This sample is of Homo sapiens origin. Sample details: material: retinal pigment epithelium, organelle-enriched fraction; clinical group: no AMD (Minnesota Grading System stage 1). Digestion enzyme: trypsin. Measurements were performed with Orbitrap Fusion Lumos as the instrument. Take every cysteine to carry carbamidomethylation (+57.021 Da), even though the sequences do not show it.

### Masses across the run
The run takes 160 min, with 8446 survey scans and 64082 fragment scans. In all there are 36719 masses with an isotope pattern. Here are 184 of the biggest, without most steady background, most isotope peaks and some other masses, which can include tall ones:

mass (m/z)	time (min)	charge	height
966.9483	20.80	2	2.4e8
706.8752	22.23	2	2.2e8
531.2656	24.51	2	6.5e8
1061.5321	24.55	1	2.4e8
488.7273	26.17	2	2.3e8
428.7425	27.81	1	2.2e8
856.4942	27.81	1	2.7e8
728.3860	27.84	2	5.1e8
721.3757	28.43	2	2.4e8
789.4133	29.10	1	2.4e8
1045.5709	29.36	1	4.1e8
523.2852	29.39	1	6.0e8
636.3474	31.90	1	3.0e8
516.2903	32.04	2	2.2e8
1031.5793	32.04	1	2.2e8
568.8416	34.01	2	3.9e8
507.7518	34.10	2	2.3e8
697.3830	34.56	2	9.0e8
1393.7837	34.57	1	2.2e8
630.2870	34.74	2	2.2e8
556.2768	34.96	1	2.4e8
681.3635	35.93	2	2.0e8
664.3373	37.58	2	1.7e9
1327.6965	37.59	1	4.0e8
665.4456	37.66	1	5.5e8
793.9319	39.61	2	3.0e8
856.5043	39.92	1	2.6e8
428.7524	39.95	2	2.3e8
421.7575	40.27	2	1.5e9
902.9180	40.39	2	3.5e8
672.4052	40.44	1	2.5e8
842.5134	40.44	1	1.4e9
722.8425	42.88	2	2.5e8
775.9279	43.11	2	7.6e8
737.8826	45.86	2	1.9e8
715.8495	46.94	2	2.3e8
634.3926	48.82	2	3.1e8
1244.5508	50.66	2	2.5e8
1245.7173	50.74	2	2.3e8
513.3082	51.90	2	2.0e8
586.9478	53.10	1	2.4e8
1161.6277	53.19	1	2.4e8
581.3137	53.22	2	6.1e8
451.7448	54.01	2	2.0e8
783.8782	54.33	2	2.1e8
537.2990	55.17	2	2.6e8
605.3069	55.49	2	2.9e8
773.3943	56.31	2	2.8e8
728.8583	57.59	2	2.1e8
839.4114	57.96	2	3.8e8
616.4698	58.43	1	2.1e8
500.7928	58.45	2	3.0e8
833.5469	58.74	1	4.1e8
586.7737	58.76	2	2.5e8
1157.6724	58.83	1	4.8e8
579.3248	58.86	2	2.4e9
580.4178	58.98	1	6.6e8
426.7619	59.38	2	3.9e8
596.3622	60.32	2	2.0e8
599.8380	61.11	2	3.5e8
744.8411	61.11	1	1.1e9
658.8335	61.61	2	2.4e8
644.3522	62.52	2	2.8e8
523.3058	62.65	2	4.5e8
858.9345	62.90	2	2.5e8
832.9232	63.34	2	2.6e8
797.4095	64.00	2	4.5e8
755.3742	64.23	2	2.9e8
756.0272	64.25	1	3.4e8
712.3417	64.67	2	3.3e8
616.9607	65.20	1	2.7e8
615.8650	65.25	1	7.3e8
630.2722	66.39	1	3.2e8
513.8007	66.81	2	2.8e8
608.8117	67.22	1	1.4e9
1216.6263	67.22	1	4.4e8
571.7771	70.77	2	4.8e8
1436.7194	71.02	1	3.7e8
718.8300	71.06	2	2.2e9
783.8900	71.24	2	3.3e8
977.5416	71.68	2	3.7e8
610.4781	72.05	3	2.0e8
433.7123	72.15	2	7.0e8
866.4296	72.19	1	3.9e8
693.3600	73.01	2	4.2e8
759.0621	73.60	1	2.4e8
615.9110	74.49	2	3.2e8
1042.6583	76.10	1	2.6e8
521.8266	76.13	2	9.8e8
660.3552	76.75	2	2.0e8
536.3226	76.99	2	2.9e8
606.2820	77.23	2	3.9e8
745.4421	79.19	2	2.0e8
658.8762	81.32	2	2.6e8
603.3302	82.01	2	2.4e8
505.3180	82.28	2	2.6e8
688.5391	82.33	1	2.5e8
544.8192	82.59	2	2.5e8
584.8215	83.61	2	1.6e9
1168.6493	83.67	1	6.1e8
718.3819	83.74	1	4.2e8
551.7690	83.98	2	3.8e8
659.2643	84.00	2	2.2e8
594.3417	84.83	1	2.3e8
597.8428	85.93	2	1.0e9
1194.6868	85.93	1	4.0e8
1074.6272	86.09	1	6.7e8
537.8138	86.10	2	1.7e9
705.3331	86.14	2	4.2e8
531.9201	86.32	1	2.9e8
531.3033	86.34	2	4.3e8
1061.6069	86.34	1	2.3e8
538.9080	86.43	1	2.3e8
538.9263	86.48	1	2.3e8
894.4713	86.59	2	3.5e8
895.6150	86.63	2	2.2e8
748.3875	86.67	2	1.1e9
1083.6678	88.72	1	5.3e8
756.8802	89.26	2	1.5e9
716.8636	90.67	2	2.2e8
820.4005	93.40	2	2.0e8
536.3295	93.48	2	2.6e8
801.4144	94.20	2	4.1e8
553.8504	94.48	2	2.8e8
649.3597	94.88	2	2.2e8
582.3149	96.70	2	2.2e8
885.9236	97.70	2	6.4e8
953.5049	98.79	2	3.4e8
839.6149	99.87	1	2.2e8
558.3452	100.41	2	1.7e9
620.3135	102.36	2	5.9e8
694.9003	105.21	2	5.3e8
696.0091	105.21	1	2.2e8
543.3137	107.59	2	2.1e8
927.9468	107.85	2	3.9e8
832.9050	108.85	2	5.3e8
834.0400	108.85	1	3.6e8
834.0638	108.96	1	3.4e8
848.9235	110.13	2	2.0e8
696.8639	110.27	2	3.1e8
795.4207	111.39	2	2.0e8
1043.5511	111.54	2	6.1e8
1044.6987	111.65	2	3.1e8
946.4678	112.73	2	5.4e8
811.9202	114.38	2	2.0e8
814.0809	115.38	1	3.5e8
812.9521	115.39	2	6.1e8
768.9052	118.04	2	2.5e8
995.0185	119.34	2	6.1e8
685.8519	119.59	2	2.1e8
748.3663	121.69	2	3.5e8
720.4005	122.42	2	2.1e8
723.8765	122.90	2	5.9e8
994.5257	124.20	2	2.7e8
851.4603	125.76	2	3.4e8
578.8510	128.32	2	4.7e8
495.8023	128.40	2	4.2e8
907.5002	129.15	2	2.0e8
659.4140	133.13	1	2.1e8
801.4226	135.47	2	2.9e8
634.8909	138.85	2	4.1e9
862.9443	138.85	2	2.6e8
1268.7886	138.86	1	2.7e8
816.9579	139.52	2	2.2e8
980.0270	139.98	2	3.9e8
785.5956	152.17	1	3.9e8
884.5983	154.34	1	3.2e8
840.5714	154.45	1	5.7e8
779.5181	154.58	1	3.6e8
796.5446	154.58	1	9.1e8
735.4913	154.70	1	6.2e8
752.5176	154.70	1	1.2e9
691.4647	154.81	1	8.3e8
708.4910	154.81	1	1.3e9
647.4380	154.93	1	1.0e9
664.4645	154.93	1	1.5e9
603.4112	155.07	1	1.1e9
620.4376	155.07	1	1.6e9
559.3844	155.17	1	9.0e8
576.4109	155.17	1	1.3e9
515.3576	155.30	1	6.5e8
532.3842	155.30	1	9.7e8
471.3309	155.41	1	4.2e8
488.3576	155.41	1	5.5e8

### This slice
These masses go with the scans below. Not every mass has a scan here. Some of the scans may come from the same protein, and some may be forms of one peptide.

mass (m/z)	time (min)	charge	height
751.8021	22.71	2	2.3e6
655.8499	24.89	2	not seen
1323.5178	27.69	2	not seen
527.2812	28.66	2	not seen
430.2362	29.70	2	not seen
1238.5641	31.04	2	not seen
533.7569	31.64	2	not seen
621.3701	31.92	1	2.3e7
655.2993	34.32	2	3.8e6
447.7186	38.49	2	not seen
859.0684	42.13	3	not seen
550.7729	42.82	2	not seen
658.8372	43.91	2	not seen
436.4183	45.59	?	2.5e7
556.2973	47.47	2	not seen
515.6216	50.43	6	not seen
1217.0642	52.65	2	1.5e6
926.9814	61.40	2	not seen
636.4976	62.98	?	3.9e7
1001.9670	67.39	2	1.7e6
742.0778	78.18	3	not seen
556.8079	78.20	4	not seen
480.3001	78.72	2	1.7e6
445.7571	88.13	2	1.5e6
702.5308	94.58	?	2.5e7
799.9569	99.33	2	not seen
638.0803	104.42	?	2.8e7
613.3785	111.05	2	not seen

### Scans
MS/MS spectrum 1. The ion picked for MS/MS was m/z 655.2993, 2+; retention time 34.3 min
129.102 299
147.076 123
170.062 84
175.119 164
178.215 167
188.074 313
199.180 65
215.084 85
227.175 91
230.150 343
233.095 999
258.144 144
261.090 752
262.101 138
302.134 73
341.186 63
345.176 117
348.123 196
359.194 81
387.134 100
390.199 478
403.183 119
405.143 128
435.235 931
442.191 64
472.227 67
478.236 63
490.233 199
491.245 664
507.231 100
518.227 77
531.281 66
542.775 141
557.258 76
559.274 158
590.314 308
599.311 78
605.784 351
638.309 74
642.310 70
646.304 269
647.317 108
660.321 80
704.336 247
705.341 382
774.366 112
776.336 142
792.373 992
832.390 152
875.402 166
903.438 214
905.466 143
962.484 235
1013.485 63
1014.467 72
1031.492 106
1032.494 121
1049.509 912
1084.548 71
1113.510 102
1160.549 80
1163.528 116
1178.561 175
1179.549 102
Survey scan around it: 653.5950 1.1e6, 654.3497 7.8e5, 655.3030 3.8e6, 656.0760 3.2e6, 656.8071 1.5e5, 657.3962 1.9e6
ID: MESGLSDVTKDQ (0.99)
Peak identities:
ion	m/z
y1	147.08
internal-TK	230.15
a2	233.10
internal-SGL	258.14
b2	261.09
y2	262.10
internal-SDV	302.13
internal-TKD	345.18
b3	348.12
b4-H2O	387.13
y3	390.20
internal-SDVT	403.18
b4	405.14
a5	490.23
y4	491.25
b5	518.23
y5	590.31
y6	705.34
y7-H2O	774.37
y7	792.37
y9	962.48
y10-H2O	1031.49
y10-H2O 13C	1032.49
y10	1049.51
y11-H2O	1160.55
b11	1163.53
y11	1178.56

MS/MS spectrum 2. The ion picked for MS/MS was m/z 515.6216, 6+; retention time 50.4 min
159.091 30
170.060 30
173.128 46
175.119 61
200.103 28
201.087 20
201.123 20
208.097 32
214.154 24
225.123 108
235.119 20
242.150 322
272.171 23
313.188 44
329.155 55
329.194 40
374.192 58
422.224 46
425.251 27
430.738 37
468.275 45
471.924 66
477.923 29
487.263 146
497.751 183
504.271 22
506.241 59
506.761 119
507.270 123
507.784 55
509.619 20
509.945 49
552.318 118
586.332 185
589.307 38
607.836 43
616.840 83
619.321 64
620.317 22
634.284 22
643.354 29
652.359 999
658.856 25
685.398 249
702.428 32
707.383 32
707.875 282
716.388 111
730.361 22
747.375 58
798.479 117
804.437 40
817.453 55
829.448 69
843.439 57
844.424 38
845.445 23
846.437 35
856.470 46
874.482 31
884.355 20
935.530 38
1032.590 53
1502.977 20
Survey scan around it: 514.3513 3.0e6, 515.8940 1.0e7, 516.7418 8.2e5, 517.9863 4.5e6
ID: unknown
Several fragments fit a peptide of similar m/z: RGDFIPGLR, 2+, precursor 515.79. Ions: y1 175.12, b3 329.16, b5 589.31, y6 702.43, y7 817.45, b8 856.47, y8 874.48

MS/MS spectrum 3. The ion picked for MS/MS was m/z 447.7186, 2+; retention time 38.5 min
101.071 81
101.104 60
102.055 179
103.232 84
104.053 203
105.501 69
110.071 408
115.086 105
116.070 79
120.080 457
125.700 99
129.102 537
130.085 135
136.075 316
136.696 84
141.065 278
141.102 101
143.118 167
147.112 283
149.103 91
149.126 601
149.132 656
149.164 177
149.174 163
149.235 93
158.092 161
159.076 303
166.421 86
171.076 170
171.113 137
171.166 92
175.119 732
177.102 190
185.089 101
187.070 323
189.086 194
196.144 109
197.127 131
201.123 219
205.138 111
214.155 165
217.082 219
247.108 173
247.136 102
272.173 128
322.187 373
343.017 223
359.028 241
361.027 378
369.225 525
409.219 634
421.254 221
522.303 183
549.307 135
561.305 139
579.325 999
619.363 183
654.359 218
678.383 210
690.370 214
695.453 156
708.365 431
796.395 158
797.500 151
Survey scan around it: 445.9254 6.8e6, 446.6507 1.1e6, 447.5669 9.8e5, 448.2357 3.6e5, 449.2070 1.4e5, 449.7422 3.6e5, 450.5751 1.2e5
ID: ADEGISFR (0.99)
Peak identities:
ion	m/z
imm. E	102.06
imm. F	120.08
y1-NH3	158.09
a2	159.08
y1	175.12
b2	187.07
y2	322.19
y3	409.22
y4	522.30
y5	579.33
y6	708.37

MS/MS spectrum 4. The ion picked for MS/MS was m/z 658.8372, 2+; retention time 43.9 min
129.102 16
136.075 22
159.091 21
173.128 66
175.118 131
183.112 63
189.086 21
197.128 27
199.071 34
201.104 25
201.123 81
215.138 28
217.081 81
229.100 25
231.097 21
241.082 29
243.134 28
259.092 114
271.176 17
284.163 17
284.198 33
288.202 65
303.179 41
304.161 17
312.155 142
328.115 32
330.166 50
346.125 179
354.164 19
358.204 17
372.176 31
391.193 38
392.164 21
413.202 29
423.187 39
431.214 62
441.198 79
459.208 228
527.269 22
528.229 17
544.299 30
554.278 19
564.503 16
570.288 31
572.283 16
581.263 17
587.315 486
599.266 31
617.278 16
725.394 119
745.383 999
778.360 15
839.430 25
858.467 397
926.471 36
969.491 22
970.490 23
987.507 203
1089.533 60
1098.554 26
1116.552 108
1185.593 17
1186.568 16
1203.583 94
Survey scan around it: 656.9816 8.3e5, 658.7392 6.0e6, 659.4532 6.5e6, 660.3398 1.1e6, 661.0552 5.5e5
ID: LSEEISAPVSER (0.99)
Peak identities:
ion	m/z
a2	173.13
y1	175.12
b2-H2O	183.11
internal-SE-CO	189.09
internal-PV	197.13
internal-SE-H2O	199.07
b2	201.12
internal-EI-CO	215.14
internal-SE	217.08
internal-EE-CO	231.10
internal-EE-H2O	241.08
internal-EI	243.13
internal-EE	259.09
internal-PVS	284.16
y2	304.16
b3-H2O	312.16
internal-SEE-H2O	328.12
b3	330.17
internal-SEE	346.13
internal-EEI-H2O	354.16
internal-EEI	372.18
y3	391.19
internal-PVSE	413.20
a4	431.21
b4-H2O	441.20
b4	459.21
b5-H2O	554.28
y5-NH3	570.29
y5	587.32
y7	745.38
y8	858.47
y9-H2O	969.49
y9-NH3	970.49
y9	987.51
y10	1116.55
y11	1203.58

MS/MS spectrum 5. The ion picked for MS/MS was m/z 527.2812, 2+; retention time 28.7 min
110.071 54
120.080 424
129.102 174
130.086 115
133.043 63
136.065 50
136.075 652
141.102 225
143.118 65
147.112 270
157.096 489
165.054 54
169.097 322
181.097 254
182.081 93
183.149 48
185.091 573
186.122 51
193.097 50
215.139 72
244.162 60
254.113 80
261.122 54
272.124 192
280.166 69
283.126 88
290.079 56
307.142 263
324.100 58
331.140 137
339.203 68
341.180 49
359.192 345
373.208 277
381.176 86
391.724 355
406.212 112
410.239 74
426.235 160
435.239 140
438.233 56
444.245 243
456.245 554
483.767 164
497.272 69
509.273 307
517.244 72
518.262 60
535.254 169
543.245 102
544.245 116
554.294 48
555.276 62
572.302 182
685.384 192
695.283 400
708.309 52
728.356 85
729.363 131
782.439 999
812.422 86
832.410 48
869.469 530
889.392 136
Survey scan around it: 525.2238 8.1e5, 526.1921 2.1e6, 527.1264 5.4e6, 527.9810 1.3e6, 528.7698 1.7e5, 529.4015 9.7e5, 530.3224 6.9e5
ID: SPSPLQAPEK (0.99)
Peak identities:
ion	m/z
y1-H2O	129.10
y1-NH3	130.09
internal-AP-CO	141.10
y1	147.11
a2	157.10
internal-AP	169.10
b2	185.09
b3-H2O	254.11
b3	272.12
internal-PLQ	339.20
y3	373.21
y7²⁺	391.72
internal-PLQA	410.24
y4-H2O	426.24
y8²⁺	435.24
y4	444.25
y9²⁺	483.77
y5-H2O	554.29
y5-NH3	555.28
y5	572.30
y6	685.38
y7	782.44
y8	869.47

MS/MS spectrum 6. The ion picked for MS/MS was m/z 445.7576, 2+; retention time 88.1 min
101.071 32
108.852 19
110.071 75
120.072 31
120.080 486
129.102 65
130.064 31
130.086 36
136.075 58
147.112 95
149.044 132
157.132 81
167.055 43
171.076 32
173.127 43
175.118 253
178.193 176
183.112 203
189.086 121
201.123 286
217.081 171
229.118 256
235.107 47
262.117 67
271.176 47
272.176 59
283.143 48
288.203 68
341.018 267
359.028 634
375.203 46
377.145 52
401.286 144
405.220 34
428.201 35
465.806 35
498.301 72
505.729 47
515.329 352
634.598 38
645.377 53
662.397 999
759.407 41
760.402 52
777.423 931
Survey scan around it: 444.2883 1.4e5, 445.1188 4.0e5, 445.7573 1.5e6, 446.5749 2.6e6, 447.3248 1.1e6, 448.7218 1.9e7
ID: LDFNLIR (0.99)
Peak identities:
ion	m/z
imm. F	120.08
y1	175.12
a2	201.12
b2	229.12
internal-FN	262.12
y2-NH3	271.18
y2	288.20
internal-FNL	375.20
internal-DFN	377.15
y3	401.29
y4-NH3	498.30
y4	515.33
y5	662.40
y6-H2O	759.41
y6-NH3	760.40
y6	777.42

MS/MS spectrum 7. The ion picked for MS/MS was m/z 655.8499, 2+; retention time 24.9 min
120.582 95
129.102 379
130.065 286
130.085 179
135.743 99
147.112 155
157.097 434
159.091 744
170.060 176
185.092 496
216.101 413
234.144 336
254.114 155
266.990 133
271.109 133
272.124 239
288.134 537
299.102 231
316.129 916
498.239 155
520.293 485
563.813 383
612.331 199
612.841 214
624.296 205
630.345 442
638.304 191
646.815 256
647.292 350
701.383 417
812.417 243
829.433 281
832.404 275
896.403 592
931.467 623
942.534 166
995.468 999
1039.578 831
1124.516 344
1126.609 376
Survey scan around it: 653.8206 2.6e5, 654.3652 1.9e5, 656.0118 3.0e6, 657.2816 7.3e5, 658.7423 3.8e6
Compared with scan 5, the neutral mass is about 257.14 Da heavier. Shared peaks include that scan's b2, b3 and y1. Moved by the same mass: scan 5's y3 to 630.35 (y5 here), y4 to 701.38 (y6 here), y5 to 829.43 (y7 here), y6 to 942.53 (y8 here), y7 to 1039.58 (y9 here).
ID: SPSPLQAPEKEK (0.99)
Peak identities:
ion	m/z
y1-H2O	129.10
y1-NH3	130.09
y1	147.11
a2	157.10
b2	185.09
b3-H2O	254.11
b3	272.12
y9²⁺	520.29
y10²⁺	563.81
y11²⁺	612.33
y5	630.35
y6	701.38
y7-NH3	812.42
y7	829.43
y8	942.53
y9	1039.58
y10	1126.61

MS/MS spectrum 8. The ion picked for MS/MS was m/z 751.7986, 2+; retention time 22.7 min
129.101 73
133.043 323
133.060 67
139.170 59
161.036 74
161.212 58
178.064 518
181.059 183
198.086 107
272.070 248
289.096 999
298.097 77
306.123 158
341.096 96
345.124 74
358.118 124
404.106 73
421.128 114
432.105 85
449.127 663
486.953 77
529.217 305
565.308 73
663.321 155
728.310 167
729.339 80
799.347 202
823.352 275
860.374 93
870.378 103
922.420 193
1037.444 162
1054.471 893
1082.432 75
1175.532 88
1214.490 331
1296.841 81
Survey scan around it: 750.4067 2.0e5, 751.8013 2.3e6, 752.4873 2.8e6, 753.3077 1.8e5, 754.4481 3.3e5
ID: CQCPSAAAQHCVN (0.99)
Peak identities:
ion	m/z
a1	133.04
y1	133.06
b2-NH3	272.07
b2	289.10
internal-HC	298.10
internal-CPS	345.12
a3	421.13
b3-NH3	432.11
b3	449.13
y4	529.22
y6	728.31
y7	799.35
y8	870.38
y10-NH3	1037.44
y10	1054.47
y11	1214.49

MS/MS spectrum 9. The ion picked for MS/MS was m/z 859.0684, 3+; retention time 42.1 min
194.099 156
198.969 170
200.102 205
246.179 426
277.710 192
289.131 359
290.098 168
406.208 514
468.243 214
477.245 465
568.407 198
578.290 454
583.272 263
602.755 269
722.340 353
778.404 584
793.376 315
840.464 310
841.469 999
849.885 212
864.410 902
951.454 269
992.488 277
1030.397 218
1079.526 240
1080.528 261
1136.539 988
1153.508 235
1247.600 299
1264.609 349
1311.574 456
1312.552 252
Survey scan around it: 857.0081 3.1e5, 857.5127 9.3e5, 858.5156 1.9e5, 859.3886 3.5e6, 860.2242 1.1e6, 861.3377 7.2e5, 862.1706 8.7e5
ID: KGGSYTQAASSDSAQGSDVSLTACKV (0.99)
Peak identities:
ion	m/z
internal-QA	200.10
y2	246.18
b6-NH3²⁺	289.13
y3	406.21
y4	477.25
y5	578.29
b7	722.34
y7	778.40
b8	793.38
b9	864.41
b10	951.45
y9	992.49
y10	1079.53
y10 13C	1080.53
y11	1136.54
b12	1153.51
y12-NH3	1247.60
y12	1264.61
b14	1311.57

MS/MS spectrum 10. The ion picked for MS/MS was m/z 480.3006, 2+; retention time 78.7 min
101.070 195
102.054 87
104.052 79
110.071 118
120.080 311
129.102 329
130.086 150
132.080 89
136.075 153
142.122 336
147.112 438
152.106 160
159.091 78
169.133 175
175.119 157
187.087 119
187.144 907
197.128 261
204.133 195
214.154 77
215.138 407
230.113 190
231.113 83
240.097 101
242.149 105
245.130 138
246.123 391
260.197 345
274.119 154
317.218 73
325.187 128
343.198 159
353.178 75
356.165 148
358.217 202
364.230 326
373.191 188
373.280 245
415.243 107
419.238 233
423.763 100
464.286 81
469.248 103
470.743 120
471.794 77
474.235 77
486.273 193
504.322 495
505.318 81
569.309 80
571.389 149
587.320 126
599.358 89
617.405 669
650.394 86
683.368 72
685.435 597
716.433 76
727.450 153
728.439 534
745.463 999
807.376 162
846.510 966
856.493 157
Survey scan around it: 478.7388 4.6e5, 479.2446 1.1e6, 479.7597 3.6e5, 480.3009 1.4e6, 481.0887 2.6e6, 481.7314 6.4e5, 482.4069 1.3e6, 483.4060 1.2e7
ID: LTQIMLLK (0.98)
Peak identities:
ion	m/z
imm. Q	101.07
imm. M	104.05
y1-H2O	129.10
y1-NH3	130.09
y1	147.11
a2	187.14
b2-H2O	197.13
internal-QI-CO	214.15
b2	215.14
internal-TQ	230.11
internal-QI	242.15
internal-IM	245.13
y2	260.20
b3-H2O	325.19
b3	343.20
internal-IML	358.22
internal-QIM	373.19
y3	373.28
y7-NH3²⁺	415.24
y7²⁺	423.76
internal-TQIM	474.24
internal-QIML	486.27
y4	504.32
b5-H2O	569.31
b5	587.32
y5	617.41
y6-NH3	728.44
y6	745.46
y7	846.51

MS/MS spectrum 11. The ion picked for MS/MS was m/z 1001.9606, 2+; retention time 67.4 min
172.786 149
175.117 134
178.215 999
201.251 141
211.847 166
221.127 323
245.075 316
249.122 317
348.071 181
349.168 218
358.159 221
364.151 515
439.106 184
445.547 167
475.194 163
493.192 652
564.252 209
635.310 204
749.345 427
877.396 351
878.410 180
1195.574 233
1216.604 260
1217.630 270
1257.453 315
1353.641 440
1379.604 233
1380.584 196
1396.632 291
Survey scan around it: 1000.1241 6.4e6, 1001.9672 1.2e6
ID: TFDEIASGFRQ[Deamidated]GGASQSDK with an M+1 precursor (0.55); else TFDEIASGFRQGGASQ[Deamidated]SDK with an M+1 precursor (0.15); else other (0.30)
Peak identities for the leading candidate:
ion	m/z
a2	221.13
internal-DE	245.08
b2	249.12
y3	349.17
internal-DEI	358.16
b3	364.15
b4	493.19
y5	564.25
y6	635.31
y8	749.35
y17²⁺	877.40
y14-NH3	1379.60
y14	1396.63

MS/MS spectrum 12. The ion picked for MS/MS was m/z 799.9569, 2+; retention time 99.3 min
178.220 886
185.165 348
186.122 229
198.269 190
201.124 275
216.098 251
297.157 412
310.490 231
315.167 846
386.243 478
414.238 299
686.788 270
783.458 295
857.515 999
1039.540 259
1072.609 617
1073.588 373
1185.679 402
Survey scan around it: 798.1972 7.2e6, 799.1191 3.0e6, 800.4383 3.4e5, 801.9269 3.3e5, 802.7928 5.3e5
ID: VTNVLSQPLTQATVK (0.90)
Peak identities:
ion	m/z
b2	201.12
internal-TN	216.10
b3-H2O	297.16
b3	315.17
a4	386.24
b4	414.24
y8	857.52
y10	1072.61
y11	1185.68

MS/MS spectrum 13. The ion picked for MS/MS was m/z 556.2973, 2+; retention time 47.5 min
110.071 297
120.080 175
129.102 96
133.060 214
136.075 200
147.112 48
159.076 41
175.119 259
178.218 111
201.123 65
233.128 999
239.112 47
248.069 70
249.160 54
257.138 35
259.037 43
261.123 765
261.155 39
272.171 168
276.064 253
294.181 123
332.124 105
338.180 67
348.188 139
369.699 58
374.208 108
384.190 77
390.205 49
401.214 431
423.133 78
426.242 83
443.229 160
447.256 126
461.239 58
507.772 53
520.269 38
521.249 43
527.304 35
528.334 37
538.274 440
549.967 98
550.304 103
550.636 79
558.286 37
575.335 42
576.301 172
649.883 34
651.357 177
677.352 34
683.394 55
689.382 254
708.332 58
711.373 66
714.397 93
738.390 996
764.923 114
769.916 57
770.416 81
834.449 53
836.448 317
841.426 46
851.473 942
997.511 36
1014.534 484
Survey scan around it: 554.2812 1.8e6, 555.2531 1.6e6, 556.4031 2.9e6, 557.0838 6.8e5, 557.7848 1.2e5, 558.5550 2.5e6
ID: PYISIHPER (0.99)
Peak identities:
ion	m/z
imm. H	110.07
imm. Y	136.08
y1	175.12
internal-IS	201.12
a2	233.13
b2	261.12
internal-SIH	338.18
y6²⁺	369.70
b3	374.21
y3-NH3	384.19
y3	401.21
y7²⁺	426.24
b4-H2O	443.23
b4	461.24
y8²⁺	507.77
y4-NH3	521.25
y4	538.27
y5	651.36
y6	738.39
y7-NH3	834.45
y7	851.47
y8-NH3	997.51
y8	1014.53

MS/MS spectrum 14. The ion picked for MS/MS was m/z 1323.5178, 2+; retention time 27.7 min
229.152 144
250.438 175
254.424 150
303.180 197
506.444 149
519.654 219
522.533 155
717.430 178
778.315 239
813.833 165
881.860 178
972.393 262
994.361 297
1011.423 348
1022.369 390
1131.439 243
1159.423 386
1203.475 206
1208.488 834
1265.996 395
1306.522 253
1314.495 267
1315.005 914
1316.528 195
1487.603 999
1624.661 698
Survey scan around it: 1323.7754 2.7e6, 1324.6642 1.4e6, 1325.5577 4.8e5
ID: DDFSCPYHHGNLCAGHGECEAGR (0.90)
Peak identities:
ion	m/z
y3	303.18
y7	778.32
y9	972.39
y18²⁺	1011.42
b8	1022.37
b9	1159.42
y11	1203.48
y21²⁺	1208.49
y22²⁺	1266.00
precursor-H2O²⁺	1314.50
precursor-NH3²⁺	1315.01
y12	1316.53
y14	1487.60
y15	1624.66

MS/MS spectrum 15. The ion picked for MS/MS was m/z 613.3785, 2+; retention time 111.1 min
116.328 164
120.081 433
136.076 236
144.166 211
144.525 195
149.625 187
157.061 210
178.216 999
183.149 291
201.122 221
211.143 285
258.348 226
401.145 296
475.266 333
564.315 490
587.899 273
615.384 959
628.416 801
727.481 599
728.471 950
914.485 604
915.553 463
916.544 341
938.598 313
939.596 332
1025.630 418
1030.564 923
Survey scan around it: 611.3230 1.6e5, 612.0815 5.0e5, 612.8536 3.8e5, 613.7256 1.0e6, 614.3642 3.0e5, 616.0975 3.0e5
ID: LSSPLIVEIVR (0.90)
Peak identities:
ion	m/z
b2	201.12
y5	615.38
y8	938.60
y8 13C	939.60
y9	1025.63

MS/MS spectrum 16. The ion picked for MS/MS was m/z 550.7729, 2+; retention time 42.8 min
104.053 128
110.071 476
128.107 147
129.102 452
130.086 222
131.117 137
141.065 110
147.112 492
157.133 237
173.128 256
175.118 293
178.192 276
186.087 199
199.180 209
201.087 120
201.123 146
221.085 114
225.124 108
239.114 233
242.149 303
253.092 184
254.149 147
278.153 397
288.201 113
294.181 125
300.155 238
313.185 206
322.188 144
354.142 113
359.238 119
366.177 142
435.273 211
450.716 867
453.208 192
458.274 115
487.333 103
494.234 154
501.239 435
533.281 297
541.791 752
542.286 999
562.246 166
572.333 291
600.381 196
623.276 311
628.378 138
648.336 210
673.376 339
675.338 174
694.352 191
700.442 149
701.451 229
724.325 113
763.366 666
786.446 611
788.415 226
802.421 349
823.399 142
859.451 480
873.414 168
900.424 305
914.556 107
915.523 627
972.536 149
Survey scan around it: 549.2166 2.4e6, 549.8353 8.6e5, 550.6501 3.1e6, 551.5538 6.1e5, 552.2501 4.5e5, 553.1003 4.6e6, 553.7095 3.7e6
ID: VTHDLQEMK (0.99)
Peak identities:
ion	m/z
imm. M	104.05
imm. H	110.07
y1-H2O	129.10
y1-NH3	130.09
y1	147.11
a2	173.13
b2	201.12
y2	278.15
internal-THD	354.14
internal-HDL	366.18
y7²⁺	450.72
b4	453.21
internal-HDLQ	494.23
y8²⁺	501.24
y5	648.34
b6	694.35
y6	763.37
b7	823.40
y7	900.42

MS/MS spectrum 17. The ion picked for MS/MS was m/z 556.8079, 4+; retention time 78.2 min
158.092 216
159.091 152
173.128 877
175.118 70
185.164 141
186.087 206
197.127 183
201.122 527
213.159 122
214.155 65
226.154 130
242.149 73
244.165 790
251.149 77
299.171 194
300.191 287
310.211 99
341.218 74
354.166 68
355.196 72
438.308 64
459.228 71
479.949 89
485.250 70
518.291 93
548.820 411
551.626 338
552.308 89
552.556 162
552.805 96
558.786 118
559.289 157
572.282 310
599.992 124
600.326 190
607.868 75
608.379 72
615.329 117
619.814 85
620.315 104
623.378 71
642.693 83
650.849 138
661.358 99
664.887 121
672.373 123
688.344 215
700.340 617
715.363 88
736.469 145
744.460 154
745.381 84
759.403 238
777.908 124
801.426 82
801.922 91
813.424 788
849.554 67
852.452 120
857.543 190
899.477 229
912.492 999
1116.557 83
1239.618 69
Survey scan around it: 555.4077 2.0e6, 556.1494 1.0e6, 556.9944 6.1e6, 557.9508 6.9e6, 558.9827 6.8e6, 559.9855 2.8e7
ID: NAIKPVLIHLDNHSLWEPK (0.99)
Peak identities:
ion	m/z
a2	158.09
imm. W	159.09
b2	186.09
y2-H2O	226.15
y2	244.17
b3	299.17
internal-PVL	310.21
y3-H2O	355.20
internal-IKPV	438.31
y11³⁺	459.23
b14³⁺	518.29
precursor-H2O⁴⁺	552.31
precursor-NH3⁴⁺	552.56
precursor-NH3⁴⁺ 13C	552.81
y4	559.29
y15³⁺	599.99
y15³⁺ 13C	600.33
b11²⁺	607.87
y10²⁺	619.81
y10²⁺ 13C	620.32
b6	623.38
y16³⁺	642.69
b12²⁺	664.89
y5	672.37
y11²⁺	688.34
b7	736.47
y6	759.40
y13²⁺	801.43
y13²⁺ 13C	801.92
b8	849.55
y15²⁺	899.48

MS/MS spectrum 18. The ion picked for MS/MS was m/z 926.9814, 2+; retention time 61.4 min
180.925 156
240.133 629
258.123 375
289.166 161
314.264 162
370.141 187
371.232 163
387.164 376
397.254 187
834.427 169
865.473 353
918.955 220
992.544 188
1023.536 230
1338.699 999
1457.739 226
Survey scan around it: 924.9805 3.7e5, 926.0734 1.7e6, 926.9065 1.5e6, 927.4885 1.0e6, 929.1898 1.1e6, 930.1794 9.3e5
ID: WAEKPAFGTPLEEHLK (0.90)
Peak identities:
ion	m/z
b2	258.12
b3	387.16
y3	397.25
y7	865.47
y9	1023.54
y12	1338.70

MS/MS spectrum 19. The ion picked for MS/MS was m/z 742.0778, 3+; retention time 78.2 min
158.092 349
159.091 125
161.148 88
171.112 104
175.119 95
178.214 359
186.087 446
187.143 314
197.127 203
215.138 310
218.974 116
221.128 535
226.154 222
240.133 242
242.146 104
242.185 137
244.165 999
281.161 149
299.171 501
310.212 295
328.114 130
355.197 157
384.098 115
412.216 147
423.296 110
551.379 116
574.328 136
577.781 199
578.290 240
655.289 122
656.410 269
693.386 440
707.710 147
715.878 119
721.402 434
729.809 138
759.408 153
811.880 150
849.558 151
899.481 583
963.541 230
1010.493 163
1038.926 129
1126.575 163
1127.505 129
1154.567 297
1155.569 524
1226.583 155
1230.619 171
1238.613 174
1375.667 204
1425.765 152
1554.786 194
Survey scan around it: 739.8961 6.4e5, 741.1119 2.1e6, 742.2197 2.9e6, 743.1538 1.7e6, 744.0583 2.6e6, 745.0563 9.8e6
Same neutral mass as scan 17, at another charge and at about the same time. Recurring here: scan 17's b2, b3, b8, y2, y6 and y15²⁺.
ID: NAIKPVLIHLDNHSLWEPK (0.90)
Peak identities:
ion	m/z
a2	158.09
imm. W	159.09
b2	186.09
y2-H2O	226.15
y2	244.17
b3-H2O	281.16
b3	299.17
internal-PVL	310.21
y3-H2O	355.20
internal-PVLI	423.30
y6	759.41
b8	849.56
y15²⁺	899.48
y16²⁺	963.54
y8	1010.49
y10	1238.61
y11	1375.67

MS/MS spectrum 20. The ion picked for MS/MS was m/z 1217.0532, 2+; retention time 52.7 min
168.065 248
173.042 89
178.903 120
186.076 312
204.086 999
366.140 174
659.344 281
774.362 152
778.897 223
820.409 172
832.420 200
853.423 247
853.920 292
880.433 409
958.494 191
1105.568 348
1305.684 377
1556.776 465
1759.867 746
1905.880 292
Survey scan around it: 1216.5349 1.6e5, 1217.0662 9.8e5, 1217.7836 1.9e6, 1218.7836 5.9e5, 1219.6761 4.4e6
ID: NHSIFLADINQER carrying about 876 Da of N-glycan of unsettled composition (0.90)
Peak identities:
ion	m/z
HexNAc-2H2O oxonium	168.07
HexNAc-H2O oxonium	186.08
HexNAc oxonium	204.09
HexHexNAc oxonium	366.14
y5	659.34
y6	774.36
Y0²⁺	778.90
b8-H2O	880.43
y8	958.49
y9	1105.57
y11	1305.68
Y0	1556.78
Y1	1759.87

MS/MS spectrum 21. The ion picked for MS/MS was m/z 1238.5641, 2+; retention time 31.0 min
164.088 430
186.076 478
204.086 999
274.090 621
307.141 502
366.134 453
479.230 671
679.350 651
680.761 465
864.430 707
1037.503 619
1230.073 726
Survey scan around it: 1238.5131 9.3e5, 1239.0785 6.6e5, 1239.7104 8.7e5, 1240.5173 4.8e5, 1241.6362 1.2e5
Relative to scan 9, the neutral mass is about 99.07 Da lighter. Shared peaks include scan 9's b9. Moved by the same mass: that scan's y3 to 307.14 (y2 here), y5 to 479.23 (y4 here), y7 to 679.35 (y6 here).
ID: KGGSYTQAASSDSAQGSDVSLTACK (0.60); else other (0.40)
Peak identities:
ion	m/z
y2	307.14
y4	479.23
y6	679.35
b9	864.43
y10	1037.50
precursor-NH3²⁺	1230.07

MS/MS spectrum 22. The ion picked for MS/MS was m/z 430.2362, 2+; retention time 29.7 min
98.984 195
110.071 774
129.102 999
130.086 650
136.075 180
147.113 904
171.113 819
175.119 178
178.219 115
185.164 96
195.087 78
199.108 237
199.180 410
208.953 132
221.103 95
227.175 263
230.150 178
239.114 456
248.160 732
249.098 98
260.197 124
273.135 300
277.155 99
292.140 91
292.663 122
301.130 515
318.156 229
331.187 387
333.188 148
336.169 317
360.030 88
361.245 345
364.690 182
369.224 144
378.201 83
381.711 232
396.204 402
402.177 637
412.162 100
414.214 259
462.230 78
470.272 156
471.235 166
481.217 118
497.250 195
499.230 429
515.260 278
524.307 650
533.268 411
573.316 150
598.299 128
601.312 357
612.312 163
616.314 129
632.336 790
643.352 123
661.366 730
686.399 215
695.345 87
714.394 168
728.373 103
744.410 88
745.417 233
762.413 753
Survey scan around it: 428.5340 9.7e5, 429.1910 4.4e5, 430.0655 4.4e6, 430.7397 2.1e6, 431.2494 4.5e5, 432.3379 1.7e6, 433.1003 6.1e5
ID: PTHYLTK (0.99)
Peak identities:
ion	m/z
imm. H	110.07
y1-H2O	129.10
y1-NH3	130.09
imm. Y	136.08
y1	147.11
a2	171.11
b2	199.11
internal-TH-H2O	221.10
y2-H2O	230.15
internal-TH	239.11
y2	248.16
internal-HY-CO	273.14
internal-YL	277.16
internal-HY	301.13
b3-H2O	318.16
y5²⁺	331.19
b3	336.17
y3	361.25
internal-YLT	378.20
y6²⁺	381.71
internal-THY	402.18
internal-HYL	414.21
a4	471.24
b4-H2O	481.22
b4	499.23
internal-THYL	515.26
y4	524.31
b5	612.31
y5-H2O	643.35
y5	661.37
b6-H2O	695.35
y6-H2O	744.41
y6	762.41

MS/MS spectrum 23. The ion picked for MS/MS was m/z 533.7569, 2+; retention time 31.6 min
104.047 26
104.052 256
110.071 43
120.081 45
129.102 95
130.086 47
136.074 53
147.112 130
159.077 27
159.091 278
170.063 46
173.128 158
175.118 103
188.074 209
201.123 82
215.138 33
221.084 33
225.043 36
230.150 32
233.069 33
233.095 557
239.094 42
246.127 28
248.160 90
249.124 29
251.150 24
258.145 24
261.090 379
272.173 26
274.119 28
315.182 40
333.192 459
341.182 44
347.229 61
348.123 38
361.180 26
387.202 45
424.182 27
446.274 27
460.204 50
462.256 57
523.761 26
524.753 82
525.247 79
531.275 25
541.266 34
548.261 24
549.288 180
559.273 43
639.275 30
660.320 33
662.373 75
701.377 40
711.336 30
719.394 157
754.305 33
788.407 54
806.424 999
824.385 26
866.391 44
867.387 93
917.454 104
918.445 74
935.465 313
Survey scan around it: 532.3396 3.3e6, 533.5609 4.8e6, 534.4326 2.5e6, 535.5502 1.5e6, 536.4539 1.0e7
Compared with scan 1, this peptide measures about 243.08 Da lighter. Shared peaks include scan 1's b2 and b3. Moved by the same mass: that scan's y3 to 147.11 (y1 here), y4 to 248.16 (y2 here), y5 to 347.23 (y3 here), y6 to 462.26 (y4 here), y7 to 549.29 (y5 here).
ID: MESGLSDVTK (0.99)
Peak identities:
ion	m/z
imm. M	104.05
y1-H2O	129.10
y1-NH3	130.09
y1	147.11
internal-LS-CO	173.13
internal-LS	201.12
y2-H2O	230.15
a2	233.10
y2	248.16
internal-SGL	258.15
b2	261.09
y3	347.23
b3	348.12
y4	462.26
precursor-H2O²⁺	524.75
precursor-NH3²⁺	525.25
y5-H2O	531.28
y5	549.29
y6	662.37
y7-H2O	701.38
y7	719.39
y8-H2O	788.41
y8	806.42
y9-H2O	917.45
y9-NH3	918.45
y9	935.47

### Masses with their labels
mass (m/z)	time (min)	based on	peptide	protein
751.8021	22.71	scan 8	CQCPSAAAQHCVN	ITGB8
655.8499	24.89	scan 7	SPSPLQAPEKEK	EFR3B
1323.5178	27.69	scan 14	DDFSCPYHHGNLCAGHGECEAGR	ITGB8
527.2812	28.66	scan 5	SPSPLQAPEK	EFR3B
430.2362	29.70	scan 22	PTHYLTK	RPN2
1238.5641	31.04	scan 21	KGGSYTQAASSDSAQGSDVSLTACK (uncertain)	HLA-A, if the peptide is right
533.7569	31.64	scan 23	MESGLSDVTK	THEM6
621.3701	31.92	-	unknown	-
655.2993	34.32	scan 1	MESGLSDVTKDQ	THEM6
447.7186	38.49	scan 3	ADEGISFR	PRDX1
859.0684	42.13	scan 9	KGGSYTQAASSDSAQGSDVSLTACKV	HLA-A
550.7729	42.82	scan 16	VTHDLQEMK	SLC2A1
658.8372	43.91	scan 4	LSEEISAPVSER	TMEM35B
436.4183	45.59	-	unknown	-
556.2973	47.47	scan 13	PYISIHPER	ITGB8
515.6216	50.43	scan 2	unknown	-
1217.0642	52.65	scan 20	NHSIFLADINQER carrying about 876 Da of N-glycan of unsettled composition	PPT1
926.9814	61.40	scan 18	WAEKPAFGTPLEEHLK	ARHGAP17
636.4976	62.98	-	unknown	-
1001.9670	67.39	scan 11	TFDEIASGFRQ[Deamidated]GGASQSDK with an M+1 precursor (uncertain)	SLC2A1, if the peptide is right
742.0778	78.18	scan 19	NAIKPVLIHLDNHSLWEPK	EFR3B
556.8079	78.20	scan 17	NAIKPVLIHLDNHSLWEPK	EFR3B
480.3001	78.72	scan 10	LTQIMLLK	EFR3B (or a close relative)
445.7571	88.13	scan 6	LDFNLIR	ATIC
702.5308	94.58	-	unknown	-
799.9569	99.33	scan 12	VTNVLSQPLTQATVK	RPN2
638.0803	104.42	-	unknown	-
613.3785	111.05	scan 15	LSSPLIVEIVR	LZTR1

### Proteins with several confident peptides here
- Scans 1 and 23: 2 peptides of Protein THEM6 (THEM6, Q8WUY1). These scans cover residues 197-208 of its 208 residues.
- Scans 5, 7, 10, 17 and 19: 4 peptides of Protein EFR3 homolog B (EFR3B, Q9Y2G0). These scans cover residues 214-225, 250-268 and 426-433 of its 817 residues. 1 of the peptides could also come from a close relative.
- Scans 8, 13 and 14: 3 peptides of Integrin beta-8 (ITGB8, P26012). These scans cover residues 198-206, 549-571 and 583-595 of its 769 residues.
- Scans 12 and 22: 2 peptides of Dolichyl-diphosphooligosaccharide--protein glycosyltransferase subunit 2 (RPN2, P04844). These scans cover residues 25-31 and 292-306 of its 631 residues.